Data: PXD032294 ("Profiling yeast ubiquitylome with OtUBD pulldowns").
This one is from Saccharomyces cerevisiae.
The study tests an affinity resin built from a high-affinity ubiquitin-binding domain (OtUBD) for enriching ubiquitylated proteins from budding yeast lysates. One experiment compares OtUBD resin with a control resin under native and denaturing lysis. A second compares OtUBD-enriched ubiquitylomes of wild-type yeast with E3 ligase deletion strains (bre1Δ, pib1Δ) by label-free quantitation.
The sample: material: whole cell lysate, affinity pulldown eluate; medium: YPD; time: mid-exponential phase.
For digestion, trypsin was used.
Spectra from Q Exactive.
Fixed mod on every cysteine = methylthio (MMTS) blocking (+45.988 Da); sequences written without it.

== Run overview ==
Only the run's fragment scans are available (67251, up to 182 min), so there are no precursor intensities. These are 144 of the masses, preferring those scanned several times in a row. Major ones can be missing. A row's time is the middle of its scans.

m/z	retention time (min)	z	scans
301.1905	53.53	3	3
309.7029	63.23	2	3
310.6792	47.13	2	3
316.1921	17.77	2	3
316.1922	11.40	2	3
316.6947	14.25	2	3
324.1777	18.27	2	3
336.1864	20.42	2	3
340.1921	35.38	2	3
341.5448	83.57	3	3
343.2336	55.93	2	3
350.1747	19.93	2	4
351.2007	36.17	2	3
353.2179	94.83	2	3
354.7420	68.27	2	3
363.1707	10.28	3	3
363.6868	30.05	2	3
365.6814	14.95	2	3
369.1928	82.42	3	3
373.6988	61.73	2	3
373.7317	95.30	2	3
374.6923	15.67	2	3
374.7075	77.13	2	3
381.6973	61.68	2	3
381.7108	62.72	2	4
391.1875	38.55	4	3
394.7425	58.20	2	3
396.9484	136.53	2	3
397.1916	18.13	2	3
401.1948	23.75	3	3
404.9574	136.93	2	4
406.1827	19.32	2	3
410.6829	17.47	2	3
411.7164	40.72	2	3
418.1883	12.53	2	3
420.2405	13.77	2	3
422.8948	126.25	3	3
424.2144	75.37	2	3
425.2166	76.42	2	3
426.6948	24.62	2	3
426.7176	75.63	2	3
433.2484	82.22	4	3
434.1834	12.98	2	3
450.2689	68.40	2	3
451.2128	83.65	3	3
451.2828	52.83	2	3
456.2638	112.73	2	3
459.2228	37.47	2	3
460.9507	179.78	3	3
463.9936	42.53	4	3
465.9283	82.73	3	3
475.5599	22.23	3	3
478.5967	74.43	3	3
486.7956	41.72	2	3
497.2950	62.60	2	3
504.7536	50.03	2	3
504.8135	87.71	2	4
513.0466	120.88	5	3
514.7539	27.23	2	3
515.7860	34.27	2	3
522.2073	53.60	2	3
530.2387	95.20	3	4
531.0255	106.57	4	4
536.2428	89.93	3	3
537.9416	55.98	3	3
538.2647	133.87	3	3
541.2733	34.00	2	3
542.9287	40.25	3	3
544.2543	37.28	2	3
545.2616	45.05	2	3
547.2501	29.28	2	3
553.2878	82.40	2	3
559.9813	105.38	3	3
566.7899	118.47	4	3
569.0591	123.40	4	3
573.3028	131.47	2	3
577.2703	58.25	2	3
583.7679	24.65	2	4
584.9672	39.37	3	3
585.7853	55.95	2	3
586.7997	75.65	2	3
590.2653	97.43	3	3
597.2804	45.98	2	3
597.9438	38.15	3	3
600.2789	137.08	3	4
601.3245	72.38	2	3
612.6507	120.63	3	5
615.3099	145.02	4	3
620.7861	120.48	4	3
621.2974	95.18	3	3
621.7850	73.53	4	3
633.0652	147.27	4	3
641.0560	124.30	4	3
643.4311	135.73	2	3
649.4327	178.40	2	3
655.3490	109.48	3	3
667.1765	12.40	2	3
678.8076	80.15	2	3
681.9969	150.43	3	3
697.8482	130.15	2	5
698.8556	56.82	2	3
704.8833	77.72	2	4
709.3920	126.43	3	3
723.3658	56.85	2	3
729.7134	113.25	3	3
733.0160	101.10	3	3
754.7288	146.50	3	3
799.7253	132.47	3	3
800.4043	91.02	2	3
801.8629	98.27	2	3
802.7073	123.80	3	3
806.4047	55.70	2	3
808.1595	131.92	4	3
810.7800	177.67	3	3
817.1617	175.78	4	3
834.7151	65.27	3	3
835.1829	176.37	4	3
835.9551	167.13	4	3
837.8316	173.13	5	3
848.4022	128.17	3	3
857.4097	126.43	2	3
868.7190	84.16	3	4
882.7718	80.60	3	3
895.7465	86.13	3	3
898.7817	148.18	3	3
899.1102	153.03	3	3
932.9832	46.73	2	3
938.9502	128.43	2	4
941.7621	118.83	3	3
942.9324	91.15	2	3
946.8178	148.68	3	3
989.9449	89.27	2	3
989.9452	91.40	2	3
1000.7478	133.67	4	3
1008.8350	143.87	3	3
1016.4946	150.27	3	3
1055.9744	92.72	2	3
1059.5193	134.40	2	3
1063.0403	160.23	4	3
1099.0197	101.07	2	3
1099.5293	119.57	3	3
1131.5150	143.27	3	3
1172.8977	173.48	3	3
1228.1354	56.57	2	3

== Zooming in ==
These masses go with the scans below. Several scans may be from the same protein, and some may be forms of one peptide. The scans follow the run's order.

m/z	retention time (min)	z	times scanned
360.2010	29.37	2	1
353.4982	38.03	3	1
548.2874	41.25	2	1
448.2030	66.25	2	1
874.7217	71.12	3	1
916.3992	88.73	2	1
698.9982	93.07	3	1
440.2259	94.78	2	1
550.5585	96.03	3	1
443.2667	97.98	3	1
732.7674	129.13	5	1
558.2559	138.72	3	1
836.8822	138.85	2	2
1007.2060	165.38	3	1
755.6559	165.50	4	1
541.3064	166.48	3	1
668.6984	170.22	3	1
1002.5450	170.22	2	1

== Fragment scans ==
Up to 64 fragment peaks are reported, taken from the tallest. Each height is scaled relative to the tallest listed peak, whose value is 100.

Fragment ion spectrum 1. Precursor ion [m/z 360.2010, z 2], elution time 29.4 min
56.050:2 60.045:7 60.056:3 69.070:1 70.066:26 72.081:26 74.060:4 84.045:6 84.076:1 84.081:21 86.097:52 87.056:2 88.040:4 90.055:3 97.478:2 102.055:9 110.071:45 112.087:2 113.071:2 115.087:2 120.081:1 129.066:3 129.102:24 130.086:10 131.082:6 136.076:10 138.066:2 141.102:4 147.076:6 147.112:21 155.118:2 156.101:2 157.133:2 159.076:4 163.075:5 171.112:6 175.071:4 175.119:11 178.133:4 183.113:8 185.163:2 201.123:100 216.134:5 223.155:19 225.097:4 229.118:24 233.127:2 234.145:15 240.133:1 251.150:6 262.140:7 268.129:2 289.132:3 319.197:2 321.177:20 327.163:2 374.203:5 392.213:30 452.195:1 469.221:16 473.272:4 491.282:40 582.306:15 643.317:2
Call: DLVASSK - almost certain
Peak assignments:
60.045: imm S
72.081: imm V
84.081: imm K-NH3
86.097: imm L/I
88.040: a(1)
129.102: y(1)-H2O
130.086: y(1)-NH3
131.082: internal AS-CO
147.076: internal SS-CO
147.112: y(1)
159.076: internal AS
171.112: internal VA
175.071: internal SS
201.123: a(2)
216.134: y(2)-H2O
229.118: b(2)
234.145: y(2)
321.177: y(3)
374.203: y(4)-H2O
392.213: y(4)
473.272: y(5)-H2O
491.282: y(5)

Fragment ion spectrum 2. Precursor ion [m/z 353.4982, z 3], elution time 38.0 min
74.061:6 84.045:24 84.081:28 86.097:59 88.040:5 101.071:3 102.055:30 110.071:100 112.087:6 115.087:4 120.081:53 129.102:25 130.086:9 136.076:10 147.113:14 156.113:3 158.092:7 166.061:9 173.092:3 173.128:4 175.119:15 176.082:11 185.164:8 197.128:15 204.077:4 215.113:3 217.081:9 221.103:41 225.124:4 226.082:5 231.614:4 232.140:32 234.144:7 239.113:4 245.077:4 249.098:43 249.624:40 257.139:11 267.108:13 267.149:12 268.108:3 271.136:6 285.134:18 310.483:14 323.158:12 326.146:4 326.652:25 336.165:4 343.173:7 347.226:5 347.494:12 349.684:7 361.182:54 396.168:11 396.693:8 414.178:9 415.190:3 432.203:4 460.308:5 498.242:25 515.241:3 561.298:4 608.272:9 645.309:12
Call: EHFFHEGR - almost certain
Peak assignments:
84.045: imm E-H2O
102.055: a(1)
110.071: imm H
112.087: imm R-NH3
120.081: imm F
158.092: y(1)-NH3
175.119: y(1)
215.113: y(2)-NH3
232.140: y(2)
239.113: a(2)
249.098: b(2)-H2O
249.624: y(4)(2+)
257.139: internal HF-CO
267.108: b(2)
285.134: internal HF
310.483: y(7)(3+)
323.158: y(5)(2+)
343.173: y(3)-H2O
347.494: prec-H2O(3+)
361.182: y(3)
396.168: b(3)-H2O
396.693: y(6)(2+)
414.178: b(3)
432.203: internal HFF
498.242: y(4)
645.309: y(5)

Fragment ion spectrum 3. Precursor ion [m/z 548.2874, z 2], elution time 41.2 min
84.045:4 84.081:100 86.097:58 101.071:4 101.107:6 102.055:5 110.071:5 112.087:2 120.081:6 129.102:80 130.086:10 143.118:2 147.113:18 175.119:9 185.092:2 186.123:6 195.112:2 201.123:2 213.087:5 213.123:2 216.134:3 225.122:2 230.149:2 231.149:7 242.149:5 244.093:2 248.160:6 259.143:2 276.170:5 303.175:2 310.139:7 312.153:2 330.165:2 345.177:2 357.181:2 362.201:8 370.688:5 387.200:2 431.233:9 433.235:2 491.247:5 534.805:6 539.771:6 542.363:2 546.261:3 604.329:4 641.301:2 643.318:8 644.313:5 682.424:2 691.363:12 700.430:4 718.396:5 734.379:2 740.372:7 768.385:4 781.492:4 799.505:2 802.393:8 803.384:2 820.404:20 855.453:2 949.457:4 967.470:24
Call: KFESLENTK - almost certain
Peak assignments:
84.045: imm E-H2O
84.081: imm K-NH3
86.097: imm L/I
101.107: a(1)
102.055: imm E
120.081: imm F
129.102: y(1)-H2O
130.086: y(1)-NH3
147.113: y(1)
230.149: y(2)-H2O
248.160: y(2)
259.143: b(2)-NH3
276.170: b(2)
312.153: internal ESL-H2O
330.165: internal ESL
345.177: y(3)-NH3
362.201: y(3)
387.200: b(3)-H2O
491.247: y(4)
539.771: prec-NH3(2+)
604.329: y(5)
691.363: y(6)
802.393: y(7)-H2O
803.384: y(7)-NH3
820.404: y(7)
949.457: b(8)
967.470: y(8)

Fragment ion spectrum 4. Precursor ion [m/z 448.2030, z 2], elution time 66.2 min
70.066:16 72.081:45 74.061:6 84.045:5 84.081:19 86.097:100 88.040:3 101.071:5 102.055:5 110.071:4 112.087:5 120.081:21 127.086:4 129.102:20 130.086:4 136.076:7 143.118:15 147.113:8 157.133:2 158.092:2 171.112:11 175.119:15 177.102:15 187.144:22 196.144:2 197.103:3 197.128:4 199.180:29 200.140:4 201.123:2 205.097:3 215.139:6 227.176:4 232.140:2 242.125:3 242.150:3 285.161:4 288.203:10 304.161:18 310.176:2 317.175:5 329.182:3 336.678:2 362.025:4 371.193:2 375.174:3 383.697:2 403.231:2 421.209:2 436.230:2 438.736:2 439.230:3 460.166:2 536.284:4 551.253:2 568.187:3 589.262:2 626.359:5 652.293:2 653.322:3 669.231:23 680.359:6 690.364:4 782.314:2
Call: LITCDER - almost certain
Peak assignments:
74.061: imm T
84.045: imm E-H2O
86.097: imm L/I
88.040: imm D
102.055: imm E
112.087: imm R-NH3
158.092: y(1)-NH3
175.119: y(1)
199.180: a(2)
227.176: b(2)
304.161: y(2)
568.187: y(4)
669.231: y(5)
782.314: y(6)

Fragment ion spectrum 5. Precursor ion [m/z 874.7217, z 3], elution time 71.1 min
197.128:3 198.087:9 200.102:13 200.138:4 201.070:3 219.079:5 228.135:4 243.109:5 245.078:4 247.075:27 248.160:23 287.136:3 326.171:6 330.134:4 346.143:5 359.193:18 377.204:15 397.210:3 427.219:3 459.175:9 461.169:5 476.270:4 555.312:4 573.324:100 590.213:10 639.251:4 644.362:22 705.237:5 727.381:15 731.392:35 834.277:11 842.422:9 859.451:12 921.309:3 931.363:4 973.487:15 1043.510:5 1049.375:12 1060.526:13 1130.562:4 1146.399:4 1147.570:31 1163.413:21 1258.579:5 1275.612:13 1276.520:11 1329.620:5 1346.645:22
Call: MDVDEDESQNIAQSSNQSAPVETK - almost certain
Peak assignments:
197.128: internal PV
200.102: internal AQ
200.138: internal NI-CO
219.079: a(2)
228.135: internal NI
243.109: internal QN
245.078: internal DE
247.075: b(2)
248.160: y(2)
287.136: internal AQS
326.171: internal PVE
346.143: b(3)
359.193: y(3)-H2O
377.204: y(3)
397.210: internal APVE
427.219: internal PVET
459.175: internal DVDE
461.169: b(4)
476.270: y(4)
555.312: y(5)-H2O
573.324: y(5)
590.213: b(5)
644.362: y(6)
705.237: b(6)
731.392: y(7)
834.277: b(7)
842.422: y(8)-NH3
859.451: y(8)
921.309: b(8)
973.487: y(9)
1043.510: y(10)-NH3
1049.375: b(9)
1060.526: y(10)
1146.399: b(10)-NH3
1147.570: y(11)
1163.413: b(10)
1258.579: y(12)-NH3
1275.612: y(12)
1329.620: y(13)-NH3
1346.645: y(13)

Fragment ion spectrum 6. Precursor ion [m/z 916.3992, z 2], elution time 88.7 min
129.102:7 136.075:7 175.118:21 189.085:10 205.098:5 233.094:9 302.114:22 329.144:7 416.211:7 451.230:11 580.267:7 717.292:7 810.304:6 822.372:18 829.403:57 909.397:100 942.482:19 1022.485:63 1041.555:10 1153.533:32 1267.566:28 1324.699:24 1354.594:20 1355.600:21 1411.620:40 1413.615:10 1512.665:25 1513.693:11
Call: STMTGSNMISNQEFER - almost certain
Peak assignments:
175.118: y(1)
189.085: b(2)
205.098: internal TM-CO
233.094: internal TM
302.114: b(3)-H2O
451.230: y(3)
580.267: y(4)
810.304: b(8)
822.372: y(6)
909.397: y(7)
1022.485: y(8)
1153.533: y(9)
1267.566: y(10)
1354.594: y(11)
1355.600: y(11) iso1
1411.620: y(12)
1512.665: y(13)

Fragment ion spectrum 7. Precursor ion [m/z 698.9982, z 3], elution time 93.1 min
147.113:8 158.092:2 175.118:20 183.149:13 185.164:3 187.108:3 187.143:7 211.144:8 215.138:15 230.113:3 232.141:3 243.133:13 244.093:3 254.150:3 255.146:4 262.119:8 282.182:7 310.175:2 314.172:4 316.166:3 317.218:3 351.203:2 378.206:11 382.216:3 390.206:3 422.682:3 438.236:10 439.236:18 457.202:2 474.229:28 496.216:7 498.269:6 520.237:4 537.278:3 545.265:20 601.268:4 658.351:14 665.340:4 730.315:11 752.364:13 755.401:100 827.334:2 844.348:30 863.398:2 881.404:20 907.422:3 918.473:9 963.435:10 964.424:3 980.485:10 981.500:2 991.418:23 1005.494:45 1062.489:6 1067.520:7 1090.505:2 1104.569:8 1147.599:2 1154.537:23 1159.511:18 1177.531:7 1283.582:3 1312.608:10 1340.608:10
Call: NRDTNENFVSYPLAPSDR - almost certain
Peak assignments:
158.092: y(1)-NH3
175.118: y(1)
183.149: internal PL-CO
187.108: internal VS
211.144: internal PL
244.093: internal NE
262.119: internal NF
282.182: internal PLA
378.206: y(7)(2+)
422.682: b(7)(2+)
457.202: y(4)-NH3
474.229: y(4)
496.216: b(8)(2+)
545.265: y(5)
601.268: b(5)
658.351: y(6)
730.315: b(6)
755.401: y(7)
827.334: b(7)-NH3
844.348: b(7)
918.473: y(8)
991.418: b(8)
1005.494: y(9)
1062.489: a(9)
1090.505: b(9)
1104.569: y(10)
1159.511: b(10)-H2O
1177.531: b(10)
1340.608: b(11)

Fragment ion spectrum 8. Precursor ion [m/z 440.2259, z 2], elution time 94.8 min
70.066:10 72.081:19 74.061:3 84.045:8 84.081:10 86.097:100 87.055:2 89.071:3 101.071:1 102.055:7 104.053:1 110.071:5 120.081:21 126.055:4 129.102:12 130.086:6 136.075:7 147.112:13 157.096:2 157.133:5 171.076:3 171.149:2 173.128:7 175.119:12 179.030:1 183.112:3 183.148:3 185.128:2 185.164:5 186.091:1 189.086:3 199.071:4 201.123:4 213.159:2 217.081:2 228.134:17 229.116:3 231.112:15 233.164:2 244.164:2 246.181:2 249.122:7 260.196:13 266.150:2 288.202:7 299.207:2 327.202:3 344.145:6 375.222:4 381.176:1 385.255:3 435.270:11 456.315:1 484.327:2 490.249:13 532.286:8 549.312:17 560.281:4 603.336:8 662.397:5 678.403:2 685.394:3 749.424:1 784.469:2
Call: EFLDDLK - almost certain
Peak assignments:
84.045: imm E-H2O
84.081: imm K-NH3
86.097: imm L/I
102.055: a(1)
120.081: imm F
129.102: y(1)-H2O
130.086: y(1)-NH3
147.112: y(1)
201.123: internal LD-CO
229.116: internal LD
249.122: a(2)
260.196: y(2)
344.145: internal LDD
375.222: y(3)
490.249: y(4)
603.336: y(5)

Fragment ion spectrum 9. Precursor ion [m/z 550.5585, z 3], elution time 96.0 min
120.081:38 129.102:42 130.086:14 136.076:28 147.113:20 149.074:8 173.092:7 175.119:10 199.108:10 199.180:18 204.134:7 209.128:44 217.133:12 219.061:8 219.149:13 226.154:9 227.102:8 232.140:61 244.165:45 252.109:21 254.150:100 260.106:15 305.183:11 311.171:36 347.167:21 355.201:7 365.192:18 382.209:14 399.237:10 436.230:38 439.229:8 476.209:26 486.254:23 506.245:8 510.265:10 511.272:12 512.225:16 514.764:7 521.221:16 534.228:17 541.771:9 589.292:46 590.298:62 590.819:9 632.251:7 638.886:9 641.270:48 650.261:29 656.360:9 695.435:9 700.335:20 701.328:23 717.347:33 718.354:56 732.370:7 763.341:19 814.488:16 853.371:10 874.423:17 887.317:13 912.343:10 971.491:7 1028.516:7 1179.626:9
Call: NHIM(+15.99)EPCIECQPK - almost certain
Peak assignments:
129.102: y(1)-H2O
130.086: y(1)-NH3
147.113: y(1)
226.154: y(2)-H2O
244.165: y(2)
252.109: b(2)
355.201: y(3)-NH3
365.192: b(3)
512.225: b(4)
521.221: y(4)
632.251: y(5)-H2O
641.270: b(5)
650.261: y(5)
763.341: y(6)
887.317: b(7)
912.343: y(7)

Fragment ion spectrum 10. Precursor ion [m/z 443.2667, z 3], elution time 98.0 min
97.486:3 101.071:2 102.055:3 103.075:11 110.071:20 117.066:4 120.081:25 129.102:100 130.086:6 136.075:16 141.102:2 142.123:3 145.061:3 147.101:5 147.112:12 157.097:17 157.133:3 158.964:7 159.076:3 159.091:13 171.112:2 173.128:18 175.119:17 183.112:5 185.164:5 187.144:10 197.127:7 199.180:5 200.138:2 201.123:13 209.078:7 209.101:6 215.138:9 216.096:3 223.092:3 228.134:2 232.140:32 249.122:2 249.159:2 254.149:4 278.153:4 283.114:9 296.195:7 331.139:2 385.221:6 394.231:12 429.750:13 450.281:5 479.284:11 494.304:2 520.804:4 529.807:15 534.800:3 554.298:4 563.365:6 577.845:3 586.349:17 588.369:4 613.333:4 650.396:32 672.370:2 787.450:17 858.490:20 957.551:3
Call: GVLTVAHSIFKR - almost certain
Peak assignments:
110.071: imm H
120.081: imm F
129.102: a(2)
157.097: b(2)
171.112: internal VA
173.128: internal TV-CO
175.119: y(1)
183.112: internal TV-H2O
187.144: internal LT-CO
197.127: internal LT-H2O
201.123: internal TV
209.101: internal AH
215.138: internal LT
385.221: y(6)-H2O(2+)
394.231: y(6)(2+)
429.750: y(7)(2+)
450.281: y(3)
479.284: y(8)(2+)
520.804: y(9)-H2O(2+)
529.807: y(9)(2+)
563.365: y(4)
586.349: y(10)(2+)
650.396: y(5)
787.450: y(6)
858.490: y(7)
957.551: y(8)

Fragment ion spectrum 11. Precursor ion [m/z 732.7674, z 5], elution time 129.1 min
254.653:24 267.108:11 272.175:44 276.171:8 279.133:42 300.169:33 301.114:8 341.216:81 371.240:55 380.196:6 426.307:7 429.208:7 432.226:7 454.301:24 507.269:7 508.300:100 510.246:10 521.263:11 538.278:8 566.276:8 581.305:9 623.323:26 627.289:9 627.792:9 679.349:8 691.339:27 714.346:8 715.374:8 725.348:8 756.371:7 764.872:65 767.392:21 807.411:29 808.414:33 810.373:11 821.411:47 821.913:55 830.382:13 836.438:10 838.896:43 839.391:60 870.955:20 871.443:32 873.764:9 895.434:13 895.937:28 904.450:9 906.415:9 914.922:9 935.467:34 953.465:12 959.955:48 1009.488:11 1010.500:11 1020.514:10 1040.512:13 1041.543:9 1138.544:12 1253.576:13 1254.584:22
Call: IWEHLQPHFTTNDGLEVIFKDEEEKDHPVR as its M+1 isotope - almost certain
Peak assignments:
254.653: y(4)(2+)
267.108: internal EH
272.175: a(2)
276.171: internal FK
300.169: b(2)
371.240: y(3)
429.208: b(3)
432.226: y(7)-NH3(2+)
508.300: y(4)
510.246: y(12)(3+)
521.263: b(8)(2+)
538.278: a(4)
566.276: b(4)
623.323: y(5)
627.289: y(10)(2+)
627.792: y(10)(2+) iso1
679.349: b(5)
691.339: y(11)(2+)
756.371: y(12)-NH3(2+)
764.872: y(12)(2+)
807.411: b(6)
808.414: b(6) iso1
810.373: b(13)(2+)
821.411: y(13)(2+)
821.913: y(13)(2+) iso1
830.382: b(14)-NH3(2+)
838.896: b(14)(2+)
839.391: b(14)(2+) iso1
870.955: y(14)(2+)
895.434: b(15)(2+)
895.937: b(15)(2+) iso1
904.450: b(7)
935.467: y(15)(2+)
959.955: b(16)(2+)
1009.488: y(8)
1020.514: y(17)(2+)
1041.543: b(8)
1138.544: y(9)
1253.576: y(10)
1254.584: y(10) iso1

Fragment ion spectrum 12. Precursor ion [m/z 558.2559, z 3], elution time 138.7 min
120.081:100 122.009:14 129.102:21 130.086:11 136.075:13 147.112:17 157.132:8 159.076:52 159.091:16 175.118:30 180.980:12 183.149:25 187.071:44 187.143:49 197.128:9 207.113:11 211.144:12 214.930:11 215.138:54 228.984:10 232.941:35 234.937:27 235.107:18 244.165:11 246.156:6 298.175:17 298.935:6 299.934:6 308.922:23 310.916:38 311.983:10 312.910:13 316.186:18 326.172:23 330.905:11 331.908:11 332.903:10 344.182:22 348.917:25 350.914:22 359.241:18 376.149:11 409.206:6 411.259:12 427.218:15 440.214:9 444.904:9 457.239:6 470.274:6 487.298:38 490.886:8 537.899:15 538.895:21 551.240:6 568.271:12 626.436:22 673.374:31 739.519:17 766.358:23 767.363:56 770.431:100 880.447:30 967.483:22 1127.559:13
Call: DACPLDNQPWQLAR - almost certain
Peak assignments:
159.076: a(2)
159.091: imm W
175.118: y(1)
187.071: b(2)
246.156: y(2)
326.172: internal PLD
359.241: y(3)
440.214: internal PLDN
470.274: y(4)-NH3
487.298: y(4)
568.271: internal PLDNQ
673.374: y(5)
770.431: y(6)
1127.559: y(9)

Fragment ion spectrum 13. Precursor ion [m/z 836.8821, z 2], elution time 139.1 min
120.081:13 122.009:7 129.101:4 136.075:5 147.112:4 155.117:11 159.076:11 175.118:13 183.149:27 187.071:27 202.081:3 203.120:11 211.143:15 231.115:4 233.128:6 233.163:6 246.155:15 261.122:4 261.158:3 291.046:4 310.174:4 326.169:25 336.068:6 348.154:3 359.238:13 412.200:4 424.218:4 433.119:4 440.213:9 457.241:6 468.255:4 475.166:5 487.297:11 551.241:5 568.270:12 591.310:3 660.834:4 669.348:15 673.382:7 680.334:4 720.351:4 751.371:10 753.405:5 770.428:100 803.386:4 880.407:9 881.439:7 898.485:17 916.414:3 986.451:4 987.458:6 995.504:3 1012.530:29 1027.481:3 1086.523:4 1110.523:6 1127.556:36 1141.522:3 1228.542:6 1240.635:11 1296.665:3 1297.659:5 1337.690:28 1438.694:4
The same neutral mass as scan 12, in a different charge state and at about the same time. Shared peaks include scan 12's b(2), y(1), y(2), y(3), y(4), y(5), y(6) and y(9).
Call: DACPLDNQPWQLAR - almost certain
Peak assignments:
159.076: a(2)
175.118: y(1)
183.149: internal PL-CO
187.071: b(2)
211.143: internal PL
246.155: y(2)
326.169: internal PLD
336.068: b(3)
359.238: y(3)
412.200: internal QPW
433.119: b(4)
440.213: internal PLDN
475.166: internal CPLD
487.297: y(4)
568.270: internal PLDNQ
660.834: y(11)-NH3(2+)
669.348: y(11)(2+)
673.382: y(5)
753.405: y(6)-NH3
770.428: y(6)
898.485: y(7)
995.504: y(8)-NH3
1012.530: y(8)
1110.523: y(9)-NH3
1127.556: y(9)
1240.635: y(10)
1337.690: y(11)

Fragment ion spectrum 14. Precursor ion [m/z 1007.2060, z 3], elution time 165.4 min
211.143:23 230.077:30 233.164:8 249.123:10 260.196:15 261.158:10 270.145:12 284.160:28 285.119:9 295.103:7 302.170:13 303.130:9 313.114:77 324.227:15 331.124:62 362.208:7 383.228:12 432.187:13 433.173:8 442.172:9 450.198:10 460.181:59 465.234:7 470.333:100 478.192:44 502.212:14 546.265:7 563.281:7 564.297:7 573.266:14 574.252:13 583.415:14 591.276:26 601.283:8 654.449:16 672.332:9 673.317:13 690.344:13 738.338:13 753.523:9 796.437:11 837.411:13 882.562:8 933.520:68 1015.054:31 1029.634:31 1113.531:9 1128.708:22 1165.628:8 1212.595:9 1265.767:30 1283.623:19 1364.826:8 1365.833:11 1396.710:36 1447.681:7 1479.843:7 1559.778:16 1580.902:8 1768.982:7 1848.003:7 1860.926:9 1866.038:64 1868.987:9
Call: DNTFIVSTLYPTSTDVHVFEVALPLIK - almost certain
Peak assignments:
211.143: internal LP
230.077: b(2)
233.164: internal FI-CO
249.123: internal TF
260.196: y(2)
261.158: internal FI
284.160: internal STL-H2O
302.170: internal STL
303.130: a(3)
313.114: b(3)-H2O
324.227: internal LPL
331.124: b(3)
362.208: internal TFI
450.198: a(4)
460.181: b(4)-H2O
465.234: internal STLY
470.333: y(4)
478.192: b(4)
502.212: internal PTSTD
563.281: a(5)
573.266: b(5)-H2O
574.252: b(5)-NH3
583.415: y(5)
591.276: b(5)
601.283: internal PTSTDV
654.449: y(6)
672.332: b(6)-H2O
673.317: b(6)-NH3
690.344: b(6)
753.523: y(7)
882.562: y(8)
933.520: y(17)(2+)
1015.054: y(18)(2+)
1029.634: y(9)
1128.708: y(10)
1165.628: y(21)(2+)
1265.767: y(11)
1364.826: y(12)
1365.833: y(12) iso1
1479.843: y(13)
1580.902: y(14)
1768.982: y(16)
1848.003: y(17)-H2O
1866.038: y(17)

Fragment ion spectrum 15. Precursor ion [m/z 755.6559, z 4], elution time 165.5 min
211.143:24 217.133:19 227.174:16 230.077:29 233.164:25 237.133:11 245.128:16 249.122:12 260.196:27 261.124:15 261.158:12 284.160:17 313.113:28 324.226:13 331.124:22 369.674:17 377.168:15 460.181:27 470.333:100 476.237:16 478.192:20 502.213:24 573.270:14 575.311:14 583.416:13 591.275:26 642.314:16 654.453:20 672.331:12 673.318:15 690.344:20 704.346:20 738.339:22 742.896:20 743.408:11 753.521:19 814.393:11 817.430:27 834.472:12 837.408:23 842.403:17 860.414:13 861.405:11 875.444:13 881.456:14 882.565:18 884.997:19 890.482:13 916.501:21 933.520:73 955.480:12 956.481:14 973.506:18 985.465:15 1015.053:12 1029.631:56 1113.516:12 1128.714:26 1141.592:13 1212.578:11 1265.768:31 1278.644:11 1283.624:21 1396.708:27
The same neutral mass as scan 14, in a different charge state and at about the same time. Recurring here: scan 14's y(5), y(6), y(7), y(8), y(9), y(11), y(17)(2+) and y(18)(2+).
Call: DNTFIVSTLYPTSTDVHVFEVALPLIK - almost certain
Peak assignments:
211.143: internal LP
227.174: internal LI
230.077: b(2)
233.164: internal FI-CO
237.133: internal VH
249.122: internal TF
260.196: y(2)
261.124: internal YP
261.158: internal FI
313.113: b(3)-H2O
324.226: internal LPL
331.124: b(3)
460.181: b(4)-H2O
470.333: y(4)
478.192: b(4)
502.213: internal PTSTD
573.270: b(5)-H2O
583.416: y(5)
591.275: b(5)
654.453: y(6)
672.331: b(6)-H2O
673.318: b(6)-NH3
690.344: b(6)
753.521: y(7)
834.472: y(15)(2+)
860.414: b(8)-H2O
861.405: b(8)-NH3
882.565: y(8)
884.997: y(16)(2+)
933.520: y(17)(2+)
1015.053: y(18)(2+)
1029.631: y(9)
1265.768: y(11)

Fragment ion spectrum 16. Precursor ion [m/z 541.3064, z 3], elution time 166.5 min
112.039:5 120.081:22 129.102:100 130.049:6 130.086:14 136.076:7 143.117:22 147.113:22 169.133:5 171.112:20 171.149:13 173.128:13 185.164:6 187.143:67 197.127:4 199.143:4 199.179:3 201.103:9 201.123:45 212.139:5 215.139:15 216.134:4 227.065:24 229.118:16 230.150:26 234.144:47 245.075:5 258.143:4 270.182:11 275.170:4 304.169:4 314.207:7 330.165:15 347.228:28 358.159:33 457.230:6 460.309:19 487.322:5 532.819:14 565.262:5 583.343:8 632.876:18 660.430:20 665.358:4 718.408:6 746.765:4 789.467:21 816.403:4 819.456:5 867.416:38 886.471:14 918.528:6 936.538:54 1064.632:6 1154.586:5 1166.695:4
Call: (+42.01)-SDLVTKFESLIISK - almost certain
Peak assignments:
120.081: imm F
129.102: y(1)-H2O
130.049: b(1)
130.086: y(1)-NH3
147.113: y(1)
173.128: internal VT-CO
201.123: internal VT
212.139: internal TK-H2O
216.134: y(2)-H2O
227.065: b(2)-H2O
229.118: internal DL
230.150: internal TK
234.144: y(2)
245.075: b(2)
314.207: internal LVT
330.165: a(3)
347.228: y(3)
358.159: b(3)
457.230: b(4)
460.309: y(4)
532.819: y(9)(2+)
583.343: y(10)(2+)
632.876: y(11)(2+)
660.430: y(6)
789.467: y(7)
816.403: b(7)-NH3
918.528: y(8)-H2O
936.538: y(8)
1064.632: y(9)

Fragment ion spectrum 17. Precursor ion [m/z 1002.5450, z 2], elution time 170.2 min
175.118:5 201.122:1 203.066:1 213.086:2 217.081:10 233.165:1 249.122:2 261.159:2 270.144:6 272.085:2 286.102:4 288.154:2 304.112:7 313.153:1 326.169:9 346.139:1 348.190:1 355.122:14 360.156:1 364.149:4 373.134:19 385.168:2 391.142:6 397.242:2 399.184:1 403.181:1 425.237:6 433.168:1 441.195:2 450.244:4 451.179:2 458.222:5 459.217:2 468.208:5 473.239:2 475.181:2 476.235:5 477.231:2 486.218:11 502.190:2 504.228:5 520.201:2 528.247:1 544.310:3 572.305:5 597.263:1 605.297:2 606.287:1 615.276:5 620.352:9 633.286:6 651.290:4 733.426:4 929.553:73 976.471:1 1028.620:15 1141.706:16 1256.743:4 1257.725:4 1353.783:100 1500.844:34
Call: TDSSIFPDLVPVLGIFQR - almost certain
Peak assignments:
175.118: y(1)
201.122: internal SI
203.066: internal DS
213.086: internal PD
217.081: b(2)
233.165: internal IF-CO
261.159: internal IF
270.144: internal SSI-H2O
286.102: b(3)-H2O
288.154: internal SSI
304.112: b(3)
326.169: internal PDL
348.190: internal SIF
360.156: internal FPD
373.134: b(4)-H2O
391.142: b(4)
403.181: internal DSSI
425.237: internal PDLV
450.244: y(3)
473.239: internal IFPD
476.235: a(5)
486.218: b(5)-H2O
504.228: b(5)
620.352: y(5)
633.286: b(6)-H2O
651.290: b(6)
733.426: y(6)
929.553: y(8)
1028.620: y(9)
1141.706: y(10)
1256.743: y(11)
1353.783: y(12)
1500.844: y(13)

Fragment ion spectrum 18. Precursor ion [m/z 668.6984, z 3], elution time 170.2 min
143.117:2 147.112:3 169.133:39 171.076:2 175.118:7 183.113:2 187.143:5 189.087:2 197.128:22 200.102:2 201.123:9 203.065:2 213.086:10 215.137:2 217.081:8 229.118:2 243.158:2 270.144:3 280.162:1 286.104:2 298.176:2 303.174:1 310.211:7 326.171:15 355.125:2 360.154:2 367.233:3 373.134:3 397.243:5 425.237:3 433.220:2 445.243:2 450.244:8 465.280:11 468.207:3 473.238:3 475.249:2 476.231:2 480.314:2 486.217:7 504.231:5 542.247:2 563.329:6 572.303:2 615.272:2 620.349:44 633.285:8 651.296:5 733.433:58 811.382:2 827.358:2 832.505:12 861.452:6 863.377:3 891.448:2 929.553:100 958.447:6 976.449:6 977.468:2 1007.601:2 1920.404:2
The same neutral mass as scan 17, at another charge and at about the same time. Shared peaks include scan 17's b(2), b(5), b(6), y(1), y(3), y(5), y(6) and y(8).
Call: TDSSIFPDLVPVLGIFQR - almost certain
Peak assignments:
169.133: internal VP-CO
175.118: y(1)
183.113: internal SI-H2O
189.087: a(2)
197.128: internal VP
201.123: internal SI
203.065: internal DS
213.086: internal PD
217.081: b(2)
229.118: internal DL
286.104: b(3)-H2O
303.174: y(2)
310.211: internal LVP
326.171: internal PDL
360.154: internal FPD
367.233: internal PVLG
373.134: b(4)-H2O
425.237: internal PDLV
433.220: y(3)-NH3
445.243: internal SIFP
450.244: y(3)
465.280: y(8)(2+)
473.238: internal IFPD
476.231: a(5)
480.314: internal PVLGI
486.217: b(5)-H2O
504.231: b(5)
563.329: y(4)
620.349: y(5)
633.285: b(6)-H2O
651.296: b(6)
733.433: y(6)
832.505: y(7)
863.377: b(8)
929.553: y(8)
958.447: b(9)-H2O

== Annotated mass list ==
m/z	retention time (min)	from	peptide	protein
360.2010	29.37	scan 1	DLVASSK	ARC1
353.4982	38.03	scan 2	EHFFHEGR	CNA1
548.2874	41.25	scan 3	KFESLENTK	NAN1
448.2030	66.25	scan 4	LITCDER	NAN1
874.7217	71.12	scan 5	MDVDEDESQNIAQSSNQSAPVETK	HRT1
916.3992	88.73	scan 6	STMTGSNMISNQEFER	PAN1
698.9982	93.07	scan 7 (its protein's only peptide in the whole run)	NRDTNENFVSYPLAPSDR	SGD1 (rests on one peptide)
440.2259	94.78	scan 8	EFLDDLK	PAN1
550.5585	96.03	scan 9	NHIM(+15.99)EPCIECQPK	HRT1
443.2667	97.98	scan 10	GVLTVAHSIFKR	CSE1
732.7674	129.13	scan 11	IWEHLQPHFTTNDGLEVIFKDEEEKDHPVR as its M+1 isotope	ARC1
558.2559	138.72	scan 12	DACPLDNQPWQLAR	HRT1
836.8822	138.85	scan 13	DACPLDNQPWQLAR	HRT1
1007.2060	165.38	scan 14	DNTFIVSTLYPTSTDVHVFEVALPLIK	ARC1
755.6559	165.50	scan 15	DNTFIVSTLYPTSTDVHVFEVALPLIK	ARC1
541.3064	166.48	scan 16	(+42.01)-SDLVTKFESLIISK	ARC1
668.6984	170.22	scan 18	TDSSIFPDLVPVLGIFQR	CSE1
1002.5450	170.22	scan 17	TDSSIFPDLVPVLGIFQR	CSE1

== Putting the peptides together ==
- Scans 1, 11, 14, 15 and 16: 4 peptides of tRNA-aminoacylation cofactor ARC1 (ARC1, P46672). These scans cover residues 2-15, 53-86 and 326-355 of its 376 residues.
- Scans 3 and 4: 2 peptides of NET1-associated nuclear protein 1 (NAN1, Q02931). These scans cover residues 640-648 and 710-716 of its 896 residues.
- Scans 5, 9, 12 and 13: 3 peptides of RING-box protein HRT1 (HRT1, Q08273). These scans cover residues 8-31, 60-72 and 105-118 of its 121 residues.
- Scans 6 and 8: 2 peptides of Actin cytoskeleton-regulatory complex protein PAN1 (PAN1, P32521). These scans cover residues 941-956 and 969-975 of its 1480 residues.
- Scans 10, 17 and 18: 2 peptides of Importin alpha re-exporter (CSE1, P33307). These scans cover residues 142-153 and 711-728 of its 960 residues.